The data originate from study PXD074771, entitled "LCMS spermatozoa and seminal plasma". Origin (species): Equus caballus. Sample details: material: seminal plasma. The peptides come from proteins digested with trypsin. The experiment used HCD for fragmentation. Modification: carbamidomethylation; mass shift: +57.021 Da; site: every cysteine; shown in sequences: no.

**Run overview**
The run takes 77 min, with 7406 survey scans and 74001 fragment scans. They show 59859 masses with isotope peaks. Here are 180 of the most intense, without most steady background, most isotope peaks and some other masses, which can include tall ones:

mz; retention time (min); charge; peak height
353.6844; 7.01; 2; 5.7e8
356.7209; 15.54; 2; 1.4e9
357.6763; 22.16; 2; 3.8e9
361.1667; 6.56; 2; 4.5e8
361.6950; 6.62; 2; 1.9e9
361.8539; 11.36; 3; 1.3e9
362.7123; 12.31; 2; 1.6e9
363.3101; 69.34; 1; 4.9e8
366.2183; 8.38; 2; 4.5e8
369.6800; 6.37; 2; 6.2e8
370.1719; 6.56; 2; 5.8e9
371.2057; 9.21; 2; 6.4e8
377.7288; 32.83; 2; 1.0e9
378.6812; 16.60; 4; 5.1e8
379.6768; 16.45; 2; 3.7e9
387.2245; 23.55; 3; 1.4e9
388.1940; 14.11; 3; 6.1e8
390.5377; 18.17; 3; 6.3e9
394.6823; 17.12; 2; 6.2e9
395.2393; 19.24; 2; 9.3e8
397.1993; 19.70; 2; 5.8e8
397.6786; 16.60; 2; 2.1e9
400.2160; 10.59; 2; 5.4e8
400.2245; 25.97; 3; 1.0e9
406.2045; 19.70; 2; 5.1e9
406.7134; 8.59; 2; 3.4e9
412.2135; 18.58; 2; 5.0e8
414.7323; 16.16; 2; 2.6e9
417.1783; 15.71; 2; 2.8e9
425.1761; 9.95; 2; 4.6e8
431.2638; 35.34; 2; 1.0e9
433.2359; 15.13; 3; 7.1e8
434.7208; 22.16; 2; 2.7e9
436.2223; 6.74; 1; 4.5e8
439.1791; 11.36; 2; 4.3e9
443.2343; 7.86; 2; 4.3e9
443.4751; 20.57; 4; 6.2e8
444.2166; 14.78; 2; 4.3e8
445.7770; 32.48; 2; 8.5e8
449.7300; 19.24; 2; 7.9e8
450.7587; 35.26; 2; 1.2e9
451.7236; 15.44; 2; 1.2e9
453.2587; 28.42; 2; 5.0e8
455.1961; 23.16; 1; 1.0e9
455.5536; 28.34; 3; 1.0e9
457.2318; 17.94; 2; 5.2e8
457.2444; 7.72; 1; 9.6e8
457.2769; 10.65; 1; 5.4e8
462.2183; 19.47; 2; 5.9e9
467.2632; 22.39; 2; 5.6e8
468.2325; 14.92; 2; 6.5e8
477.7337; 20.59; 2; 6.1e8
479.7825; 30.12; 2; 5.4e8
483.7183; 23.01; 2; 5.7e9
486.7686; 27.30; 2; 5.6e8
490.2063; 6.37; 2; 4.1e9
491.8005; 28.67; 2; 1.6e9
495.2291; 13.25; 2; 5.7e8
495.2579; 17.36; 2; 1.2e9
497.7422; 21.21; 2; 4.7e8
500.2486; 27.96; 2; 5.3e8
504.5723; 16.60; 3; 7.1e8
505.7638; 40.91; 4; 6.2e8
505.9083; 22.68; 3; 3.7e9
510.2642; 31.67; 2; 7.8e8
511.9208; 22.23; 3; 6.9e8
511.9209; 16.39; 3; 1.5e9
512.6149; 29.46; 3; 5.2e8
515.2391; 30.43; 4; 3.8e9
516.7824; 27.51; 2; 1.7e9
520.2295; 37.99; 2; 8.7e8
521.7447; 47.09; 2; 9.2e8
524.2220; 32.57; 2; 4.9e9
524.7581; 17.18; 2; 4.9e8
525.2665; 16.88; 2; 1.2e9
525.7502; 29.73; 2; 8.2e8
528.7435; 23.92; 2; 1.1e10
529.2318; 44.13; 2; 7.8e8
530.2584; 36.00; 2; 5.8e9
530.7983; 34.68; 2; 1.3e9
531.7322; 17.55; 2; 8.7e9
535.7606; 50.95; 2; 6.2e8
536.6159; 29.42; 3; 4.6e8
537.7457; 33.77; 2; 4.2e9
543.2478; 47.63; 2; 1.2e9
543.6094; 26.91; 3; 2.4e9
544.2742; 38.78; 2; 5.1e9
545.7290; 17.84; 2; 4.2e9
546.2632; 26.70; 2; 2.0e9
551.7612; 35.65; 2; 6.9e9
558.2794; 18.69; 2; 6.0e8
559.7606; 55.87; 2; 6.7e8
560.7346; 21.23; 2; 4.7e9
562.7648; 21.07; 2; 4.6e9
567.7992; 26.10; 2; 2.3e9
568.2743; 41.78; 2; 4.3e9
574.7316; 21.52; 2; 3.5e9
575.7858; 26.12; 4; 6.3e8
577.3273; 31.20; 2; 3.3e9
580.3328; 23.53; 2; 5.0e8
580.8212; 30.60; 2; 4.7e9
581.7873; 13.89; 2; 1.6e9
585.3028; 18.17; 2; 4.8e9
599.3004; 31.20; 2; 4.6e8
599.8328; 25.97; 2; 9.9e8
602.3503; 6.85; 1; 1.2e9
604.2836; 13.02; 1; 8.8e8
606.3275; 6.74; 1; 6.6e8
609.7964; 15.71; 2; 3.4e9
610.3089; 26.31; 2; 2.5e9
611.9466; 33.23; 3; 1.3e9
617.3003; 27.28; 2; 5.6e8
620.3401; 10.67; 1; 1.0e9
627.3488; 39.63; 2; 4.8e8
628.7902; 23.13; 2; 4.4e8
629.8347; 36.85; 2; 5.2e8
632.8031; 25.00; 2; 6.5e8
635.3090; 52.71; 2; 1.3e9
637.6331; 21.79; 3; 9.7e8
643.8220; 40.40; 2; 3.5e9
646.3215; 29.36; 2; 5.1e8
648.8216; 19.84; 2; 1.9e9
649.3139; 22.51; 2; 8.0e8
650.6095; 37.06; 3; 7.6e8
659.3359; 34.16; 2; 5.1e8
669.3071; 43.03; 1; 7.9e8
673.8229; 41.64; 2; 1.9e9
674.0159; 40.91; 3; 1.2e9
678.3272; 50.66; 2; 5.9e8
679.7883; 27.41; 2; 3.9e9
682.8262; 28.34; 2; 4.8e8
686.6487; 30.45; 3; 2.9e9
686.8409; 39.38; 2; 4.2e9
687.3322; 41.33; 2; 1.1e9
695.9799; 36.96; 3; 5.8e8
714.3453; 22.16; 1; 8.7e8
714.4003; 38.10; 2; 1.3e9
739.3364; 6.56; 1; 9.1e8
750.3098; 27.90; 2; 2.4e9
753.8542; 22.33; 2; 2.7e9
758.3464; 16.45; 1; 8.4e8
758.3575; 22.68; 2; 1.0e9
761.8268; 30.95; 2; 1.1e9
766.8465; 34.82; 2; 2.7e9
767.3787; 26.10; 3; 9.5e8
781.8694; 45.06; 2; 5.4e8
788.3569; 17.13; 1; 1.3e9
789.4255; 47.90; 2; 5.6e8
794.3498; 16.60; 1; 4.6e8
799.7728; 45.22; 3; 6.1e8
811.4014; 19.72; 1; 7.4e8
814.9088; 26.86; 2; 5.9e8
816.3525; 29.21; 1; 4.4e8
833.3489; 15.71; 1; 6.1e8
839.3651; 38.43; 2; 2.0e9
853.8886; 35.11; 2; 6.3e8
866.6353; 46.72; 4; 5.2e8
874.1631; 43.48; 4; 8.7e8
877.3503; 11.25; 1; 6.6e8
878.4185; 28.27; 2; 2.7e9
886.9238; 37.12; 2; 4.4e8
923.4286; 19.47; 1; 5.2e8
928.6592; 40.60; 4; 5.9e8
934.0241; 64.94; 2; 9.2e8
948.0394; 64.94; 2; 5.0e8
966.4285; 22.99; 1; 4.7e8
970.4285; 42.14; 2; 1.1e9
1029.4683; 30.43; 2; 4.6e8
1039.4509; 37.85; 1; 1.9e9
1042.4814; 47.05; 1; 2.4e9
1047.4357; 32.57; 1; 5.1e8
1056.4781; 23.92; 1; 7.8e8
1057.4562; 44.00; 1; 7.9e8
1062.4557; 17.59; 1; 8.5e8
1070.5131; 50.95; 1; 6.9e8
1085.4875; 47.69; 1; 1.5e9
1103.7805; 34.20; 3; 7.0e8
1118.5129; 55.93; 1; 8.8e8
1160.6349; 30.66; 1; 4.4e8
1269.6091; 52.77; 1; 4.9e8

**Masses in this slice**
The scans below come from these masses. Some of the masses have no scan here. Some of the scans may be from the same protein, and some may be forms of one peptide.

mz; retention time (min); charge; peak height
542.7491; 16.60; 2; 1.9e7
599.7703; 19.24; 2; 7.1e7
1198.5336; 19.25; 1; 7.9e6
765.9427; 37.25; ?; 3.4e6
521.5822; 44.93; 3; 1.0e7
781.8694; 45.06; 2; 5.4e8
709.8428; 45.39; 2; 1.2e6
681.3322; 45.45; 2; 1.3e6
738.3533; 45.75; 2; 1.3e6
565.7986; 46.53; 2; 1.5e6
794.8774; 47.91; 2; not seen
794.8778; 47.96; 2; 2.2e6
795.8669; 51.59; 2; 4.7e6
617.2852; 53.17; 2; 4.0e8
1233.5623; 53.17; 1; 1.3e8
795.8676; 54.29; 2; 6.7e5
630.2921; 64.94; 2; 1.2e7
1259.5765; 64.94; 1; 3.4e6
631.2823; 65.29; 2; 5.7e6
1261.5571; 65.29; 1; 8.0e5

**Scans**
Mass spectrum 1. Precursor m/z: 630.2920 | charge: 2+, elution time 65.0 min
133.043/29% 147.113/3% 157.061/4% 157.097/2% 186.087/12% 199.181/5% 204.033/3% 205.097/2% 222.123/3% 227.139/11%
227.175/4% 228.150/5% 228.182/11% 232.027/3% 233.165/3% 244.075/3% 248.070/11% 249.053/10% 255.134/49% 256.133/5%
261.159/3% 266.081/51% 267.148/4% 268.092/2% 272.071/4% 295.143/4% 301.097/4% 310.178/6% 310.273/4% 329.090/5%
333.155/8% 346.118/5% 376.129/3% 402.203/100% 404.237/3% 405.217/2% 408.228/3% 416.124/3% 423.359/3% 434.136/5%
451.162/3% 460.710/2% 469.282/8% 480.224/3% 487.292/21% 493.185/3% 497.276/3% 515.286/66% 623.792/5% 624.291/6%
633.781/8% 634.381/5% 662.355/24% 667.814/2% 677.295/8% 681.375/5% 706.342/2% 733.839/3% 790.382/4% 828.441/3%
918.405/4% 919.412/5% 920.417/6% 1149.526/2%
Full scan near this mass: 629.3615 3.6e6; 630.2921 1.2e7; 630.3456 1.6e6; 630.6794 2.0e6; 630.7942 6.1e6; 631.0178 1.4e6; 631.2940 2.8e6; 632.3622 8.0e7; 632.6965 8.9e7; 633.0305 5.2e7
ID: (+26.02)-LDFLFFGQCS
Estimated probability: 90%
Lower-ranked matches: nothing close
Source protein: Kazal-like domain-containing protein (LOC106781590, A0A3Q2I1A3)
Annotation: b3 402.203; b4 515.286; y2 266.081; b2 255.134; immonium C(cam) 133.043; b5 662.355; a4 487.292; internal GQ 186.087; y2-H2O 248.070; a2 227.139; internal FGQ 333.155; internal GQC 346.118; y4-NH3 434.136; internal FF 295.143; internal FF-CO 267.148; b4-H2O 497.276; internal FL 261.159; y3-H2O 376.129; internal FLF 408.228; internal FL-CO 233.165; y4 451.162; internal FFGQ 480.224; internal FGQC 493.185; internal FG 205.097

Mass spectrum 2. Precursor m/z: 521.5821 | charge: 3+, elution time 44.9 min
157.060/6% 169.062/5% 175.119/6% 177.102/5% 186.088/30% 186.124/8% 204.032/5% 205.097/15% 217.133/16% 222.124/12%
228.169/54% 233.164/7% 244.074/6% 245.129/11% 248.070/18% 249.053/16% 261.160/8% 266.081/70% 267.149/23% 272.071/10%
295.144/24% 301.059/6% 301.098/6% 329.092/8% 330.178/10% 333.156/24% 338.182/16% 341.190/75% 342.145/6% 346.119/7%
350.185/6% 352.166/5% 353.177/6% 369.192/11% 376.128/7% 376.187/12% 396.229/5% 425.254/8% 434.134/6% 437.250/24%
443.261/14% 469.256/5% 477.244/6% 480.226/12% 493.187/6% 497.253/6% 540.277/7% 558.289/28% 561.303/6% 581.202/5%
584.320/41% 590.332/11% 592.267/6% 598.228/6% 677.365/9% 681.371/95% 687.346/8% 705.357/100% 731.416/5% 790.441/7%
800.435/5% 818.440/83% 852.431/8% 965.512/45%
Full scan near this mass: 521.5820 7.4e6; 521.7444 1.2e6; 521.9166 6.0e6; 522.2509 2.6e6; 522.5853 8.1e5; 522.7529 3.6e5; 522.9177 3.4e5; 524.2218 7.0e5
Against scan 1, the neutral mass is about 303.16 Da heavier. Recurring here: scan 1's y2. Shifted by that mass: that scan's b2 to 558.289 (b6 here), b3 to 705.357 (b7 here), b4 to 818.440 (b8 here), b5 to 965.512 (b9 here).
ID: SGGKLDFLFFGQCS
Estimated probability: 99%
Lower-ranked matches: nothing close
Source protein: Kazal-like domain-containing protein (LOC106781590, A0A3Q2I1A3)
Annotation: b7 705.357; b8 818.440; y2 266.081; b9 965.512; b6 558.289; internal FGQ 333.156; y2-H2O 248.070; b5 443.261; internal LDF 376.187; internal FFGQ 480.226; b4 330.178; a7 677.365; b5-H2O 425.254; b7-H2O 687.346; y3-H2O 376.128; b6-H2O 540.277; internal GQC 346.119; a8 790.441; y5 598.228; b7^2 353.177; internal FGQC 493.187; y4-NH3 434.134; b8-H2O 800.435; internal FFG 352.166; y5-NH3 581.202

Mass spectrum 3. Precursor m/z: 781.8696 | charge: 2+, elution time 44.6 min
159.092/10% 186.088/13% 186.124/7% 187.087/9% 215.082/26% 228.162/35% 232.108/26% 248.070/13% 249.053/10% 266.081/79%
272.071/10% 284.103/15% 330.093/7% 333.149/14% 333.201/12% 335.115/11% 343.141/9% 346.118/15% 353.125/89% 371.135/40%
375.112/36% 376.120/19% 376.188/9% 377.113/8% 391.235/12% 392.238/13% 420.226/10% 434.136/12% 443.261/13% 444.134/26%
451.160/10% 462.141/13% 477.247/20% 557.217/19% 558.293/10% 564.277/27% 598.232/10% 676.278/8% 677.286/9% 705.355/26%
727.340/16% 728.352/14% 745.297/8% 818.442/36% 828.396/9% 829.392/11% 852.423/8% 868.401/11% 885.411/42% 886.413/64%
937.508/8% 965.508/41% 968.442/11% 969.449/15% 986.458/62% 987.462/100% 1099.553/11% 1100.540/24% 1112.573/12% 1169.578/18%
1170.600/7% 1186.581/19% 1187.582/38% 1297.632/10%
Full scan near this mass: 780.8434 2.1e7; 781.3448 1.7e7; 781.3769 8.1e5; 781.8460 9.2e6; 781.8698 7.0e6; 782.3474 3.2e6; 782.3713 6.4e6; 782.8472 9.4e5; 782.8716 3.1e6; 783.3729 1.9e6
The same neutral mass as scan 2, in a different charge state and at about the same time. The peaks in common include that scan's b5, b6, b7, b8, b9, y2 and y5.
ID: SGGKLDFLFFGQCS
Estimated probability: 99%
Lower-ranked matches: nothing close
Source protein: Kazal-like domain-containing protein (LOC106781590, A0A3Q2I1A3)
Annotation: y2 266.081; b9 965.508; b8 818.442; b7 705.355; internal GQC 346.118; y2-H2O 248.070; b5 443.261; y4-NH3 434.136; b10 1112.573; b6 558.293; y4 451.160; y5 598.232; internal LDF 376.188; y6 745.297; a9 937.508; y3-NH3 377.113

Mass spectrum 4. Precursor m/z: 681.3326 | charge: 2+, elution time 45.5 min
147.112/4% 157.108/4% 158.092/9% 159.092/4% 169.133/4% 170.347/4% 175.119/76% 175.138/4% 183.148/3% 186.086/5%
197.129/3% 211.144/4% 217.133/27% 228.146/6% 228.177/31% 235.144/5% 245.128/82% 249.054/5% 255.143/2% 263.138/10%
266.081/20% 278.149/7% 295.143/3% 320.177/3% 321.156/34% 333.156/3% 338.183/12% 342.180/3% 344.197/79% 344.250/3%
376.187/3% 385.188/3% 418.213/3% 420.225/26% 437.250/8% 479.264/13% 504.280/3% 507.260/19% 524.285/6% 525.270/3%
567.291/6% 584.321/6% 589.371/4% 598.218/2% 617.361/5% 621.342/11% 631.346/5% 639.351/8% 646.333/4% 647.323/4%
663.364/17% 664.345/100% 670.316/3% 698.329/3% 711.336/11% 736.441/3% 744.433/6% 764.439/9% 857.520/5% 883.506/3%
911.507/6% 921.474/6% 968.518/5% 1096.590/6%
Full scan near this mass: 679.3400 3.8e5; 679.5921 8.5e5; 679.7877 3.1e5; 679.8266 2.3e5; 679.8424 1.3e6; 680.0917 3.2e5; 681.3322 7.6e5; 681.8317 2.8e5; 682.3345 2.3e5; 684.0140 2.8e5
Against scan 2, this peptide measures about 201.07 Da lighter. The peaks in common include that scan's y2 and y5. Shifted by that mass: scan 2's b7 to 504.280 (b4 here), b8 to 617.361 (b5 here), b9 to 764.439 (b6 here).
ID: KLDFLFFGQCS
Estimated probability: 75%
Lower-ranked matches: none of these (confidence 25%)
Source protein: Kazal-like domain-containing protein (LOC106781590, A0A3Q2I1A3), if the peptide is right
Annotation: y2 266.081; b6 764.439; b9 1096.590; b7 911.507; b8 968.518; b5 617.361; a5 589.371; a6 736.441; a7 883.506; b4 504.280; y5 598.218

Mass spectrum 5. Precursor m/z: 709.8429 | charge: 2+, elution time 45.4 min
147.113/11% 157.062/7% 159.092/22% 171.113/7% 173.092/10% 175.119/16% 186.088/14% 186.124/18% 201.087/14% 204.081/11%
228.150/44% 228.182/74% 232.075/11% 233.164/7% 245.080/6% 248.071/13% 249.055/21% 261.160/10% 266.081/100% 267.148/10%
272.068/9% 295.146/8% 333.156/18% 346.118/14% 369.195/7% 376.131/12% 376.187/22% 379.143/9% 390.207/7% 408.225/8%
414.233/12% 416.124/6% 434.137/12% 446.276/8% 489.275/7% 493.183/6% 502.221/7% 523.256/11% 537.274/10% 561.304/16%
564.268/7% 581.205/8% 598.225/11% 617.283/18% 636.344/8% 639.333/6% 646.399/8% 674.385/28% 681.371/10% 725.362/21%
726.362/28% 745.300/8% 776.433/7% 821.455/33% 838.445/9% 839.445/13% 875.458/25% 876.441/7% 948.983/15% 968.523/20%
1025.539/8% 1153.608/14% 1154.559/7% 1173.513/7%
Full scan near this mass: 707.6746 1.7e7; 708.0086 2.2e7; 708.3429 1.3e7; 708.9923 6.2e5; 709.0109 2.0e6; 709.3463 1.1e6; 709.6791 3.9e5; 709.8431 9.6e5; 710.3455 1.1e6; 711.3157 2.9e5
Compared with scan 2, this peptide measures about 144.05 Da lighter. The peaks in common include scan 2's y2 and y5. Shifted by that mass: scan 2's b4 to 186.124 (b2 here), b6 to 414.233 (b4 here), b7 to 561.304 (b5 here), b8 to 674.385 (b6 here), b9 to 821.455 (b7 here).
ID: GKLDFLFFGQCS
Estimated probability: 99%
Lower-ranked matches: nothing close
Source protein: Kazal-like domain-containing protein (LOC106781590, A0A3Q2I1A3)
Annotation: y2 266.081; b7 821.455; b6 674.385; internal LDF 376.187; b8 968.523; internal FGQ 333.156; b2 186.124; b5 561.304; b10 1153.608; internal GQC 346.118; y2-H2O 248.071; b4 414.233; y4-NH3 434.137; y3-H2O 376.131; y5 598.225; internal DFLF 523.256; b9 1025.539; internal FLF 408.225; y5-NH3 581.205; y6 745.300; internal FGQC 493.183

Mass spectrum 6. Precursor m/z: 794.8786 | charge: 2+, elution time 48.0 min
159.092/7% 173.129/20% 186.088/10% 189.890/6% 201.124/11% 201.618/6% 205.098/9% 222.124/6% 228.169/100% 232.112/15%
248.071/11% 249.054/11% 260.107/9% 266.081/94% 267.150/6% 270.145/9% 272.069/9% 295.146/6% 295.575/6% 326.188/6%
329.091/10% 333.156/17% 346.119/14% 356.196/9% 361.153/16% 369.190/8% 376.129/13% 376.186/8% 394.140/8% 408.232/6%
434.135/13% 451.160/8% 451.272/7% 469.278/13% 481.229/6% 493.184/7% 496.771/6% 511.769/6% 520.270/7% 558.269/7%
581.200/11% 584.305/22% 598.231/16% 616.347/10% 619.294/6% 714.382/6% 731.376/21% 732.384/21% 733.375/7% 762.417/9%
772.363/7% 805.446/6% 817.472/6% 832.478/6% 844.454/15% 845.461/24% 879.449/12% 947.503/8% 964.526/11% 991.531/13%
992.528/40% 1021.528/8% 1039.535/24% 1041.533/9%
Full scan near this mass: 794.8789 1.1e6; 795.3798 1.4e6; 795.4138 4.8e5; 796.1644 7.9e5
Relative to scan 3, this peptide measures about 26.02 Da heavier. The peaks in common include scan 3's y2, y4 and y5. Shifted by that mass: scan 3's b5 to 469.278, b6 to 584.305, b7 to 731.376, b8 to 844.454, b9 to 991.531.
ID: (+26.02)-SGGKLDFLFFGQCS
Estimated probability: 85%
Lower-ranked matches: none of these (confidence 15%)
Source protein: Kazal-like domain-containing protein (LOC106781590, A0A3Q2I1A3)
Annotation: y2 266.081; b6 584.305; b7 731.376; internal FGQ 333.156; y5 598.231; b8 844.454; internal GQC 346.119; y3-H2O 376.129; b9 991.531; y4-NH3 434.135; b5 469.278; y2-H2O 248.071; y5-NH3 581.200; b4 356.196; internal LDF 376.186; y3 394.140; y4 451.160; internal FGQC 493.184; b5-H2O 451.272; internal FLF 408.232

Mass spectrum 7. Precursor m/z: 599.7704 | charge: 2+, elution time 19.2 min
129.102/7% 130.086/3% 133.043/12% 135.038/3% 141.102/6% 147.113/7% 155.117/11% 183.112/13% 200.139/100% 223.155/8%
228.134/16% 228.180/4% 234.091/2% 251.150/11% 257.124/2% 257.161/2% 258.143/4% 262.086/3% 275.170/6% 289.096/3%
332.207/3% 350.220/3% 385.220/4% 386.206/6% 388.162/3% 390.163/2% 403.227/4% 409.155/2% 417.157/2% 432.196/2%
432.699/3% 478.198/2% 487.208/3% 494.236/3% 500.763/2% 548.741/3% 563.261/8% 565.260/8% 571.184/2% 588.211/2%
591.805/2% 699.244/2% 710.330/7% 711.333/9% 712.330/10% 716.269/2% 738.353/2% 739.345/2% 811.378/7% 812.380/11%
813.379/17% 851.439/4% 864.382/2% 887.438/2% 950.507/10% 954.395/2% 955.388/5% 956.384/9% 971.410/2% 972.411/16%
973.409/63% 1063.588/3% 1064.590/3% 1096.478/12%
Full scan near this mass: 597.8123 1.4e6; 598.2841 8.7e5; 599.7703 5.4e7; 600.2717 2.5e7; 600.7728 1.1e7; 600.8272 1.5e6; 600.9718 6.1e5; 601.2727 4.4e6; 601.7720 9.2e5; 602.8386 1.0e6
ID: NICTFCQQK
Estimated probability: 99%
Lower-ranked matches: nothing close
Source protein: Kazal-like domain-containing protein (LOC106781590, A0A3Q2I1A3)
Annotation: a2 200.139; b2 228.134; immonium C(cam) 133.043; y4 563.261; y1 147.113; y6 811.378; y1-H2O 129.102; y5 710.330; y3-NH3 386.206; y2 275.170; y3-H2O 385.220; y2-NH3 258.143; y3 403.227; b3 388.162; y1-NH3 130.086; y7 971.410; y2-H2O 257.161; internal CTF 409.155; y7-NH3 954.395; internal CQQ 417.157

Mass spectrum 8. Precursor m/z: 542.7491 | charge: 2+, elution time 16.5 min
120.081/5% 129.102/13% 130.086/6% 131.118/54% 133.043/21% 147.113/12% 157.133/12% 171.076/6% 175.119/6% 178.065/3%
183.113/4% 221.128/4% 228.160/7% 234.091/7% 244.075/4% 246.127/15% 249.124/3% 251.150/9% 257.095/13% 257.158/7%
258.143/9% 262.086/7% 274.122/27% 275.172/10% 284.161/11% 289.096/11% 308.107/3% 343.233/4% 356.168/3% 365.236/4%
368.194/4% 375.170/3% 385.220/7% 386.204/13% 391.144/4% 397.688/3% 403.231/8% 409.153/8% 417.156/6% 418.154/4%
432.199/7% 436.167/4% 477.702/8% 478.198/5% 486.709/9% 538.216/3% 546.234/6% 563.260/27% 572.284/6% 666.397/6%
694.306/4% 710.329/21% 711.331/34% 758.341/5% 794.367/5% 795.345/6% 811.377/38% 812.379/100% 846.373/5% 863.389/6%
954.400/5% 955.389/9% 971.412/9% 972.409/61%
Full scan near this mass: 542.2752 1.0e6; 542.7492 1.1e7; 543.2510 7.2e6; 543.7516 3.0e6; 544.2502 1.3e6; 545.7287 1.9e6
Compared with scan 7, this peptide measures about 114.04 Da lighter. Shared peaks include scan 7's y1, y2, y3, y4, y5, y6 and y7. Shifted by that mass: that scan's b3 to 274.122 (b2 here).
ID: ICTFCQQK
Estimated probability: 99%
Lower-ranked matches: nothing close
Source protein: Kazal-like domain-containing protein (LOC106781590, A0A3Q2I1A3)
Annotation: y6 811.377; b2 274.122; y4 563.260; immonium C(cam) 133.043; y5 710.329; a2 246.127; y1-H2O 129.102; y3-NH3 386.204; y1 147.113; y2 275.172; y2-NH3 258.143; y7 971.412; y3 403.231; internal CTF 409.153; y3-H2O 385.220; internal CQQ 417.156; y1-NH3 130.086; y4-NH3 546.234; immonium F 120.081; internal CTF-H2O 391.144; internal FCQ 436.167; b3 375.170

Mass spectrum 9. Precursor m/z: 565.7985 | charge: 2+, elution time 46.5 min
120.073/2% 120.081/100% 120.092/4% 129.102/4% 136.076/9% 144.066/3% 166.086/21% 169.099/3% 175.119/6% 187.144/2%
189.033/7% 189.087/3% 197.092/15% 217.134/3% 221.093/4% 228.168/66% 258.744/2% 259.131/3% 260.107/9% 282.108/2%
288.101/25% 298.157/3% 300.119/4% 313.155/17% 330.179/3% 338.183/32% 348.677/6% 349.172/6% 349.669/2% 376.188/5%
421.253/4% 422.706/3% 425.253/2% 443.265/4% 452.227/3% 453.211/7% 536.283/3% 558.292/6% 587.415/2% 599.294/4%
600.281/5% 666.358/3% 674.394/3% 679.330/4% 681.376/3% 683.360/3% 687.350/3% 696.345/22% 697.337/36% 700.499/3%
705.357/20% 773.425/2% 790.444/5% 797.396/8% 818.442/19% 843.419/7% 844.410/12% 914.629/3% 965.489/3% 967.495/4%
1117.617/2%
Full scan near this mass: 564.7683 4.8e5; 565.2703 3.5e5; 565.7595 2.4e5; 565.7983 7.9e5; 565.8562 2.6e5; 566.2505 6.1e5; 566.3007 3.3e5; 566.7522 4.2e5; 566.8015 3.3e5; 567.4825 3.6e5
Against scan 2, the neutral mass is about 432.14 Da lighter. Recurring here: that scan's b4, b5, b6, b7 and b8. Moved by the same mass: scan 2's y5 to 166.086 (y1 here).
ID: SGGKLDFLFF
Estimated probability: 99%
Lower-ranked matches: nothing close
Source protein: Kazal-like domain-containing protein (LOC106781590, A0A3Q2I1A3)
Annotation: immonium F 120.081; y1 166.086; b7 705.357; b8 818.442; y2 313.155; b6 558.292; internal LDF 376.188; a8 790.444; b5 443.265; b7-H2O 687.350; b4 330.179; b5-H2O 425.253

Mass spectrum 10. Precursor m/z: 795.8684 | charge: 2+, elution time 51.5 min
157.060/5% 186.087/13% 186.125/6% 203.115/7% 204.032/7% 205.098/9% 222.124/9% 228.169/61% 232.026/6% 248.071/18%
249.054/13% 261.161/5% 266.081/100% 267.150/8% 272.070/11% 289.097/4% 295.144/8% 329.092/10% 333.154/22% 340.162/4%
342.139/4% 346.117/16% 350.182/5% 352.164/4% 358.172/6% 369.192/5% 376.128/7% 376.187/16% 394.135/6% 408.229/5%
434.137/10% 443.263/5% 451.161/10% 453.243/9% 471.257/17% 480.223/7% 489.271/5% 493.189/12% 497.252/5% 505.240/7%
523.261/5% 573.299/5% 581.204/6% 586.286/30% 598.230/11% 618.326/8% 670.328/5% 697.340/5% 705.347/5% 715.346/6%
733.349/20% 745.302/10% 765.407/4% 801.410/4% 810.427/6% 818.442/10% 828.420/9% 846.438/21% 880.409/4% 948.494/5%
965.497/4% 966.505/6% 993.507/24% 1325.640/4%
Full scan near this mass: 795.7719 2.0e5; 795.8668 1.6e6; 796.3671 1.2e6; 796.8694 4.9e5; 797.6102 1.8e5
Relative to scan 3, this peptide measures about 28.00 Da heavier. Shared peaks include scan 3's y2, y4, y5 and y6. Shifted by that mass: that scan's b5 to 471.257, b6 to 586.286, b7 to 733.349, b8 to 846.438, b9 to 993.507.
ID: (+27.99)-SGGKLDFLFFGQCS
Estimated probability: 85%
Lower-ranked matches: none of these (confidence 15%)
Source protein: Kazal-like domain-containing protein (LOC106781590, A0A3Q2I1A3)
Annotation: y2 266.081; b6 586.286; b9 993.507; internal FGQ 333.154; b8 846.438; b7 733.349; y2-H2O 248.071; b5 471.257; internal GQC 346.117; internal LDF 376.187; internal GQ 186.087; internal FGQC 493.189; y5 598.230; a8 818.442; y4-NH3 434.137; y4 451.161; y6 745.302; b8-H2O 828.420; internal FG 205.098; b5-H2O 453.243; internal FF 295.144; internal FF-CO 267.150; y3-H2O 376.128; internal FFGQ 480.223; b7-H2O 715.346; y3 394.135; internal GK 186.125; y5-NH3 581.204; b4 358.172; internal LDFL 489.271; b9^2 497.252; internal FL 261.161; internal FLF 408.229; a5 443.263; internal FFG 352.164; b4-H2O 340.162; b12 1325.640; internal QC 289.097

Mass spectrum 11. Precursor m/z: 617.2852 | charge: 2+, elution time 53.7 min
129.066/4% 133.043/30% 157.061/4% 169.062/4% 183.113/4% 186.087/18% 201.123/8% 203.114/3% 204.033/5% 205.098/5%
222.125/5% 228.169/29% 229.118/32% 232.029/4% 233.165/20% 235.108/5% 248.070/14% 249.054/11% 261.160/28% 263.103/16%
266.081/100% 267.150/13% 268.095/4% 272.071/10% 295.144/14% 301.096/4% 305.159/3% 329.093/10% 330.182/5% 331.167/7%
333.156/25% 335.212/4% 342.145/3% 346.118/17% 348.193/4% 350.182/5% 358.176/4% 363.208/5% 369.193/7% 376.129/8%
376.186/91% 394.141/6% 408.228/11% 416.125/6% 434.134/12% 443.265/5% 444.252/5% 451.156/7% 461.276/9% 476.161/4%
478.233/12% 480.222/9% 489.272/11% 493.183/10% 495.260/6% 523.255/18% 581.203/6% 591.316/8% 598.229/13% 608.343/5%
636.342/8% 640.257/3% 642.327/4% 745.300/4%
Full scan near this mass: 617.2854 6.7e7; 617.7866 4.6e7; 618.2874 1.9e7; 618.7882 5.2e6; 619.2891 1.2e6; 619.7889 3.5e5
Compared with scan 1, this peptide measures about 26.01 Da lighter. Recurring here: scan 1's y2 and y4. Shifted by that mass: that scan's b2 to 229.118, b3 to 376.186, b4 to 489.272, b5 to 636.342.
ID: LDFLFFGQCS
Estimated probability: 99%
Lower-ranked matches: nothing close
Source protein: Kazal-like domain-containing protein (LOC106781590, A0A3Q2I1A3)
Annotation: y2 266.081; b3 376.186; b2 229.118; immonium C(cam) 133.043; internal FL 261.160; internal FGQ 333.156; internal FL-CO 233.165; internal DFLF 523.255; internal GQ 186.087; internal GQC 346.118; internal DF 263.103; internal FF 295.144; y2-H2O 248.070; internal FF-CO 267.150; y5 598.229; y4-NH3 434.134; b4 489.272; internal FLF 408.228; internal FGQC 493.183; a4 461.276; internal FFGQ 480.222; y3-H2O 376.129; b5 636.342; a2 201.123; y4 451.156; y5-NH3 581.203; y3 394.141; internal DF-CO 235.108; internal FG 205.098; a5 608.343; y6 745.300; a3 348.193; b3-H2O 358.176

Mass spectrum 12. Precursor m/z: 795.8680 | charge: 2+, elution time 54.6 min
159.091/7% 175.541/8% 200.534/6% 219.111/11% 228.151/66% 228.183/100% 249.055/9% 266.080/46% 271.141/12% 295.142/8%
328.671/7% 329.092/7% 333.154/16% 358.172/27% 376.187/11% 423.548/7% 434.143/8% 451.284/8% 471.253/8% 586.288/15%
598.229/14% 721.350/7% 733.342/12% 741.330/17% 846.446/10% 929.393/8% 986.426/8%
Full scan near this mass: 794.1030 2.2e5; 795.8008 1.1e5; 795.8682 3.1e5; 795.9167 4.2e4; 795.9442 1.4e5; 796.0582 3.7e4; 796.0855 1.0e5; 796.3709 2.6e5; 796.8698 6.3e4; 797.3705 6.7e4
Same precursor as scan 10, but 3 min later. Recurring here: that scan's b4, b5, b6, b7, b8, y2 and y5.
ID: (+27.99)-SGGKLDFLFFGQCS
Estimated probability: 80%
Lower-ranked matches: none of these (confidence 20%)
Source protein: Kazal-like domain-containing protein (LOC106781590, A0A3Q2I1A3), if the peptide is right
Annotation: y2 266.080; b4 358.172; internal FGQ 333.154; b6 586.288; y5 598.229; b7 733.342; internal LDF 376.187; b8 846.446; b5 471.253

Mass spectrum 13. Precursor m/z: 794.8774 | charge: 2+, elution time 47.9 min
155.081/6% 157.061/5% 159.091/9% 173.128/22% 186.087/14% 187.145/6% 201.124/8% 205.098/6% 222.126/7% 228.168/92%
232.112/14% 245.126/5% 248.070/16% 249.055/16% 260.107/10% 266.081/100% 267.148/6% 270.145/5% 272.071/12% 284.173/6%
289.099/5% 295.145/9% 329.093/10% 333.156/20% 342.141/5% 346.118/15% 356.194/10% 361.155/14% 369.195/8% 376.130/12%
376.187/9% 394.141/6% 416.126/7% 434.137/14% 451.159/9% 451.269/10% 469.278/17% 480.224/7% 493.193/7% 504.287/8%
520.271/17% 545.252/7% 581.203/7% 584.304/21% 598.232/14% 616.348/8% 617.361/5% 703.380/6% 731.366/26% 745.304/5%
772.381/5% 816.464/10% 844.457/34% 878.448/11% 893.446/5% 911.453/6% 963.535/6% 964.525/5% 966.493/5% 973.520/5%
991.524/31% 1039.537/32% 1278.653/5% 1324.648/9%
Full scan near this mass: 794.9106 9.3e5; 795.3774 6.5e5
Same precursor as scan 6 and at about the same time. Shared peaks include scan 6's b6, b7, b8, b9, y2, y3, y4 and y5.
ID: (+26.02)-SGGKLDFLFFGQCS
Estimated probability: 85%
Lower-ranked matches: none of these (confidence 15%)
Source protein: Kazal-like domain-containing protein (LOC106781590, A0A3Q2I1A3)
Annotation: y2 266.081; b8 844.457; b9 991.524; b7 731.366; b6 584.304; internal FGQ 333.156; b5 469.278; y2-H2O 248.070; internal GQC 346.118; y5 598.232; y4-NH3 434.137; y3-H2O 376.130; b4 356.194; a8 816.464; b5-H2O 451.269; y4 451.159; internal LDF 376.187; internal FFGQ 480.224; y5-NH3 581.203; a7 703.380; a9 963.535; y3 394.141; y6 745.304; b9-H2O 973.520

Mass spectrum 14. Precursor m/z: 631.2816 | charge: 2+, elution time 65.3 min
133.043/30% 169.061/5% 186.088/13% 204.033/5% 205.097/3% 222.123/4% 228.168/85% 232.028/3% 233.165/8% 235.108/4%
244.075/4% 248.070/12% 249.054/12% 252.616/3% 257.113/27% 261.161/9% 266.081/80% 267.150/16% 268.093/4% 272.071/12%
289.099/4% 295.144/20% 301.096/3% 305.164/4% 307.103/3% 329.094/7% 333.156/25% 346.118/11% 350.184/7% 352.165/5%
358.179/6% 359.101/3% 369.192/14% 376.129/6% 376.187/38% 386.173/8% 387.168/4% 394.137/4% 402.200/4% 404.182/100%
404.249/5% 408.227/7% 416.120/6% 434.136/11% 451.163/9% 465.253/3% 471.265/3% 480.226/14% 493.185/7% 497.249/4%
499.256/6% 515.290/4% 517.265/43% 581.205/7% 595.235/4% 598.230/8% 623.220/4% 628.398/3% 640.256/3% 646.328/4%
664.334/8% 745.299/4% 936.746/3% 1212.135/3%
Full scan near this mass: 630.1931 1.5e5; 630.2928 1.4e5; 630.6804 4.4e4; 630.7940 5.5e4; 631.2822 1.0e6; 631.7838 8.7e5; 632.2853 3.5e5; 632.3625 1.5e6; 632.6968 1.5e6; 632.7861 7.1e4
Compared with scan 11, the neutral mass is about 27.99 Da heavier. Recurring here: scan 11's y2, y3, y4, y5 and y6. Shifted by that mass: that scan's b2 to 257.113, b3 to 404.182, b4 to 517.265, b5 to 664.334.
ID: (+27.99)-LDFLFFGQCS
Estimated probability: 85%
Lower-ranked matches: none of these (confidence 15%)
Source protein: Kazal-like domain-containing protein (LOC106781590, A0A3Q2I1A3)
Annotation: b3 404.182; y2 266.081; b4 517.265; a3 376.187; immonium C(cam) 133.043; b2 257.113; internal FGQ 333.156; internal FF 295.144; internal FF-CO 267.150; internal FFGQ 480.226; internal GQ 186.088; y2-H2O 248.070; y4-NH3 434.136; internal GQC 346.118; y4 451.163; internal FL 261.161; y5 598.230; internal FL-CO 233.165; b5 664.334; b3-H2O 386.173; y5-NH3 581.205; internal FGQC 493.185; internal FLF 408.227; y3-H2O 376.129; b4-H2O 499.256; internal FFG 352.165; y3 394.137; b5-H2O 646.328; internal QC 289.099; y6 745.299; internal FG 205.097; internal LFFG 465.253

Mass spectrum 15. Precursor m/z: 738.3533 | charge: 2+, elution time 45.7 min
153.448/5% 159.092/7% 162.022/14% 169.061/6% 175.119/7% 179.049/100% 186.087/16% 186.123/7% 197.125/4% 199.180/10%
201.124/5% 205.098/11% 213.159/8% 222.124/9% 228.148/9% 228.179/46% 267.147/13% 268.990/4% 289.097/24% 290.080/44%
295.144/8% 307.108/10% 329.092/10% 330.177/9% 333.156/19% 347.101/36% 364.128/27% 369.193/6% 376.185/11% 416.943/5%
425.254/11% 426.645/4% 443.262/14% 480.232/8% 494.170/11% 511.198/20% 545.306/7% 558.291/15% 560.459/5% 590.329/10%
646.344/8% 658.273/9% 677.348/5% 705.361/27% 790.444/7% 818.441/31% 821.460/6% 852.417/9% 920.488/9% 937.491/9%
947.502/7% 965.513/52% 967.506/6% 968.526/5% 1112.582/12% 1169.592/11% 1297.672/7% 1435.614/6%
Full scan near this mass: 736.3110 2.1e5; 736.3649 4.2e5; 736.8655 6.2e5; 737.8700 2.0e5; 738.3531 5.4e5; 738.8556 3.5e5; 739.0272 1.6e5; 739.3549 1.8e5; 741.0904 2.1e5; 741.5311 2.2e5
Compared with scan 2, this peptide measures about 87.03 Da lighter. Shared peaks include that scan's b4, b5, b6, b7, b8 and b9. Shifted by that mass: scan 2's y2 to 179.049 (y1 here), y5 to 511.198 (y4 here).
ID: SGGKLDFLFFGQC
Estimated probability: 99%
Lower-ranked matches: nothing close
Source protein: Kazal-like domain-containing protein (LOC106781590, A0A3Q2I1A3)
Annotation: y1 179.049; b9 965.513; y2-NH3 290.080; y3-NH3 347.101; b8 818.441; y3 364.128; b7 705.361; y2-H2O 289.097; y4 511.198; internal FGQ 333.156; internal GQ 186.087; b6 558.291; b5 443.262; internal FF-CO 267.147; b10 1112.582; internal LDF 376.185; b5-H2O 425.254; b11 1169.592; y4-NH3 494.170; internal FG 205.098; y2 307.108; b4 330.177; y5 658.273; internal FF 295.144; b12 1297.672; a8 790.444; b9-H2O 947.502; internal GK 186.123

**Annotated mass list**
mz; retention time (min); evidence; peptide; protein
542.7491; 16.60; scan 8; ICTFCQQK; Kazal-like domain-containing protein (A0A3Q2I1A3)
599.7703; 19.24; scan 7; NICTFCQQK; Kazal-like domain-containing protein (A0A3Q2I1A3)
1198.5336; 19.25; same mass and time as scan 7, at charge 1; NICTFCQQK; Kazal-like domain-containing protein (A0A3Q2I1A3)
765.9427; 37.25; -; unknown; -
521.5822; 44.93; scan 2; SGGKLDFLFFGQCS; Kazal-like domain-containing protein (A0A3Q2I1A3)
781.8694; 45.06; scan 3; SGGKLDFLFFGQCS; Kazal-like domain-containing protein (A0A3Q2I1A3)
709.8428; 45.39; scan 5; GKLDFLFFGQCS; Kazal-like domain-containing protein (A0A3Q2I1A3)
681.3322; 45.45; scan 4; KLDFLFFGQCS (uncertain); Kazal-like domain-containing protein (A0A3Q2I1A3), if the peptide is right
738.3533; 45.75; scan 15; SGGKLDFLFFGQC; Kazal-like domain-containing protein (A0A3Q2I1A3)
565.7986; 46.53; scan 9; SGGKLDFLFF; Kazal-like domain-containing protein (A0A3Q2I1A3)
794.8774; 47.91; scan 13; (+26.02)-SGGKLDFLFFGQCS; Kazal-like domain-containing protein (A0A3Q2I1A3)
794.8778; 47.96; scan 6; (+26.02)-SGGKLDFLFFGQCS; Kazal-like domain-containing protein (A0A3Q2I1A3)
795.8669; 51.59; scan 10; (+27.99)-SGGKLDFLFFGQCS; Kazal-like domain-containing protein (A0A3Q2I1A3)
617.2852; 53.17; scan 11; LDFLFFGQCS; Kazal-like domain-containing protein (A0A3Q2I1A3)
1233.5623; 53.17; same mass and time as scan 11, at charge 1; LDFLFFGQCS; Kazal-like domain-containing protein (A0A3Q2I1A3)
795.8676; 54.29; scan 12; (+27.99)-SGGKLDFLFFGQCS (uncertain); Kazal-like domain-containing protein (A0A3Q2I1A3), if the peptide is right
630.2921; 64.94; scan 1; (+26.02)-LDFLFFGQCS; Kazal-like domain-containing protein (A0A3Q2I1A3)
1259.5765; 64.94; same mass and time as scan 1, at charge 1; (+26.02)-LDFLFFGQCS; Kazal-like domain-containing protein (A0A3Q2I1A3)
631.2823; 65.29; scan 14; (+27.99)-LDFLFFGQCS; Kazal-like domain-containing protein (A0A3Q2I1A3)
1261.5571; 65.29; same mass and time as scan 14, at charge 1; (+27.99)-LDFLFFGQCS; Kazal-like domain-containing protein (A0A3Q2I1A3)

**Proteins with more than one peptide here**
- Scans 1, 2, 3, 5, 6, 7, 8, 9, 10, 11, 13, 14 and 15: 7 peptides of Kazal-like domain-containing protein (LOC106781590, A0A3Q2I1A3). These scans cover residues 145-153 and 156-169 of its 169 residues. Scans 4 and 12 may belong here too.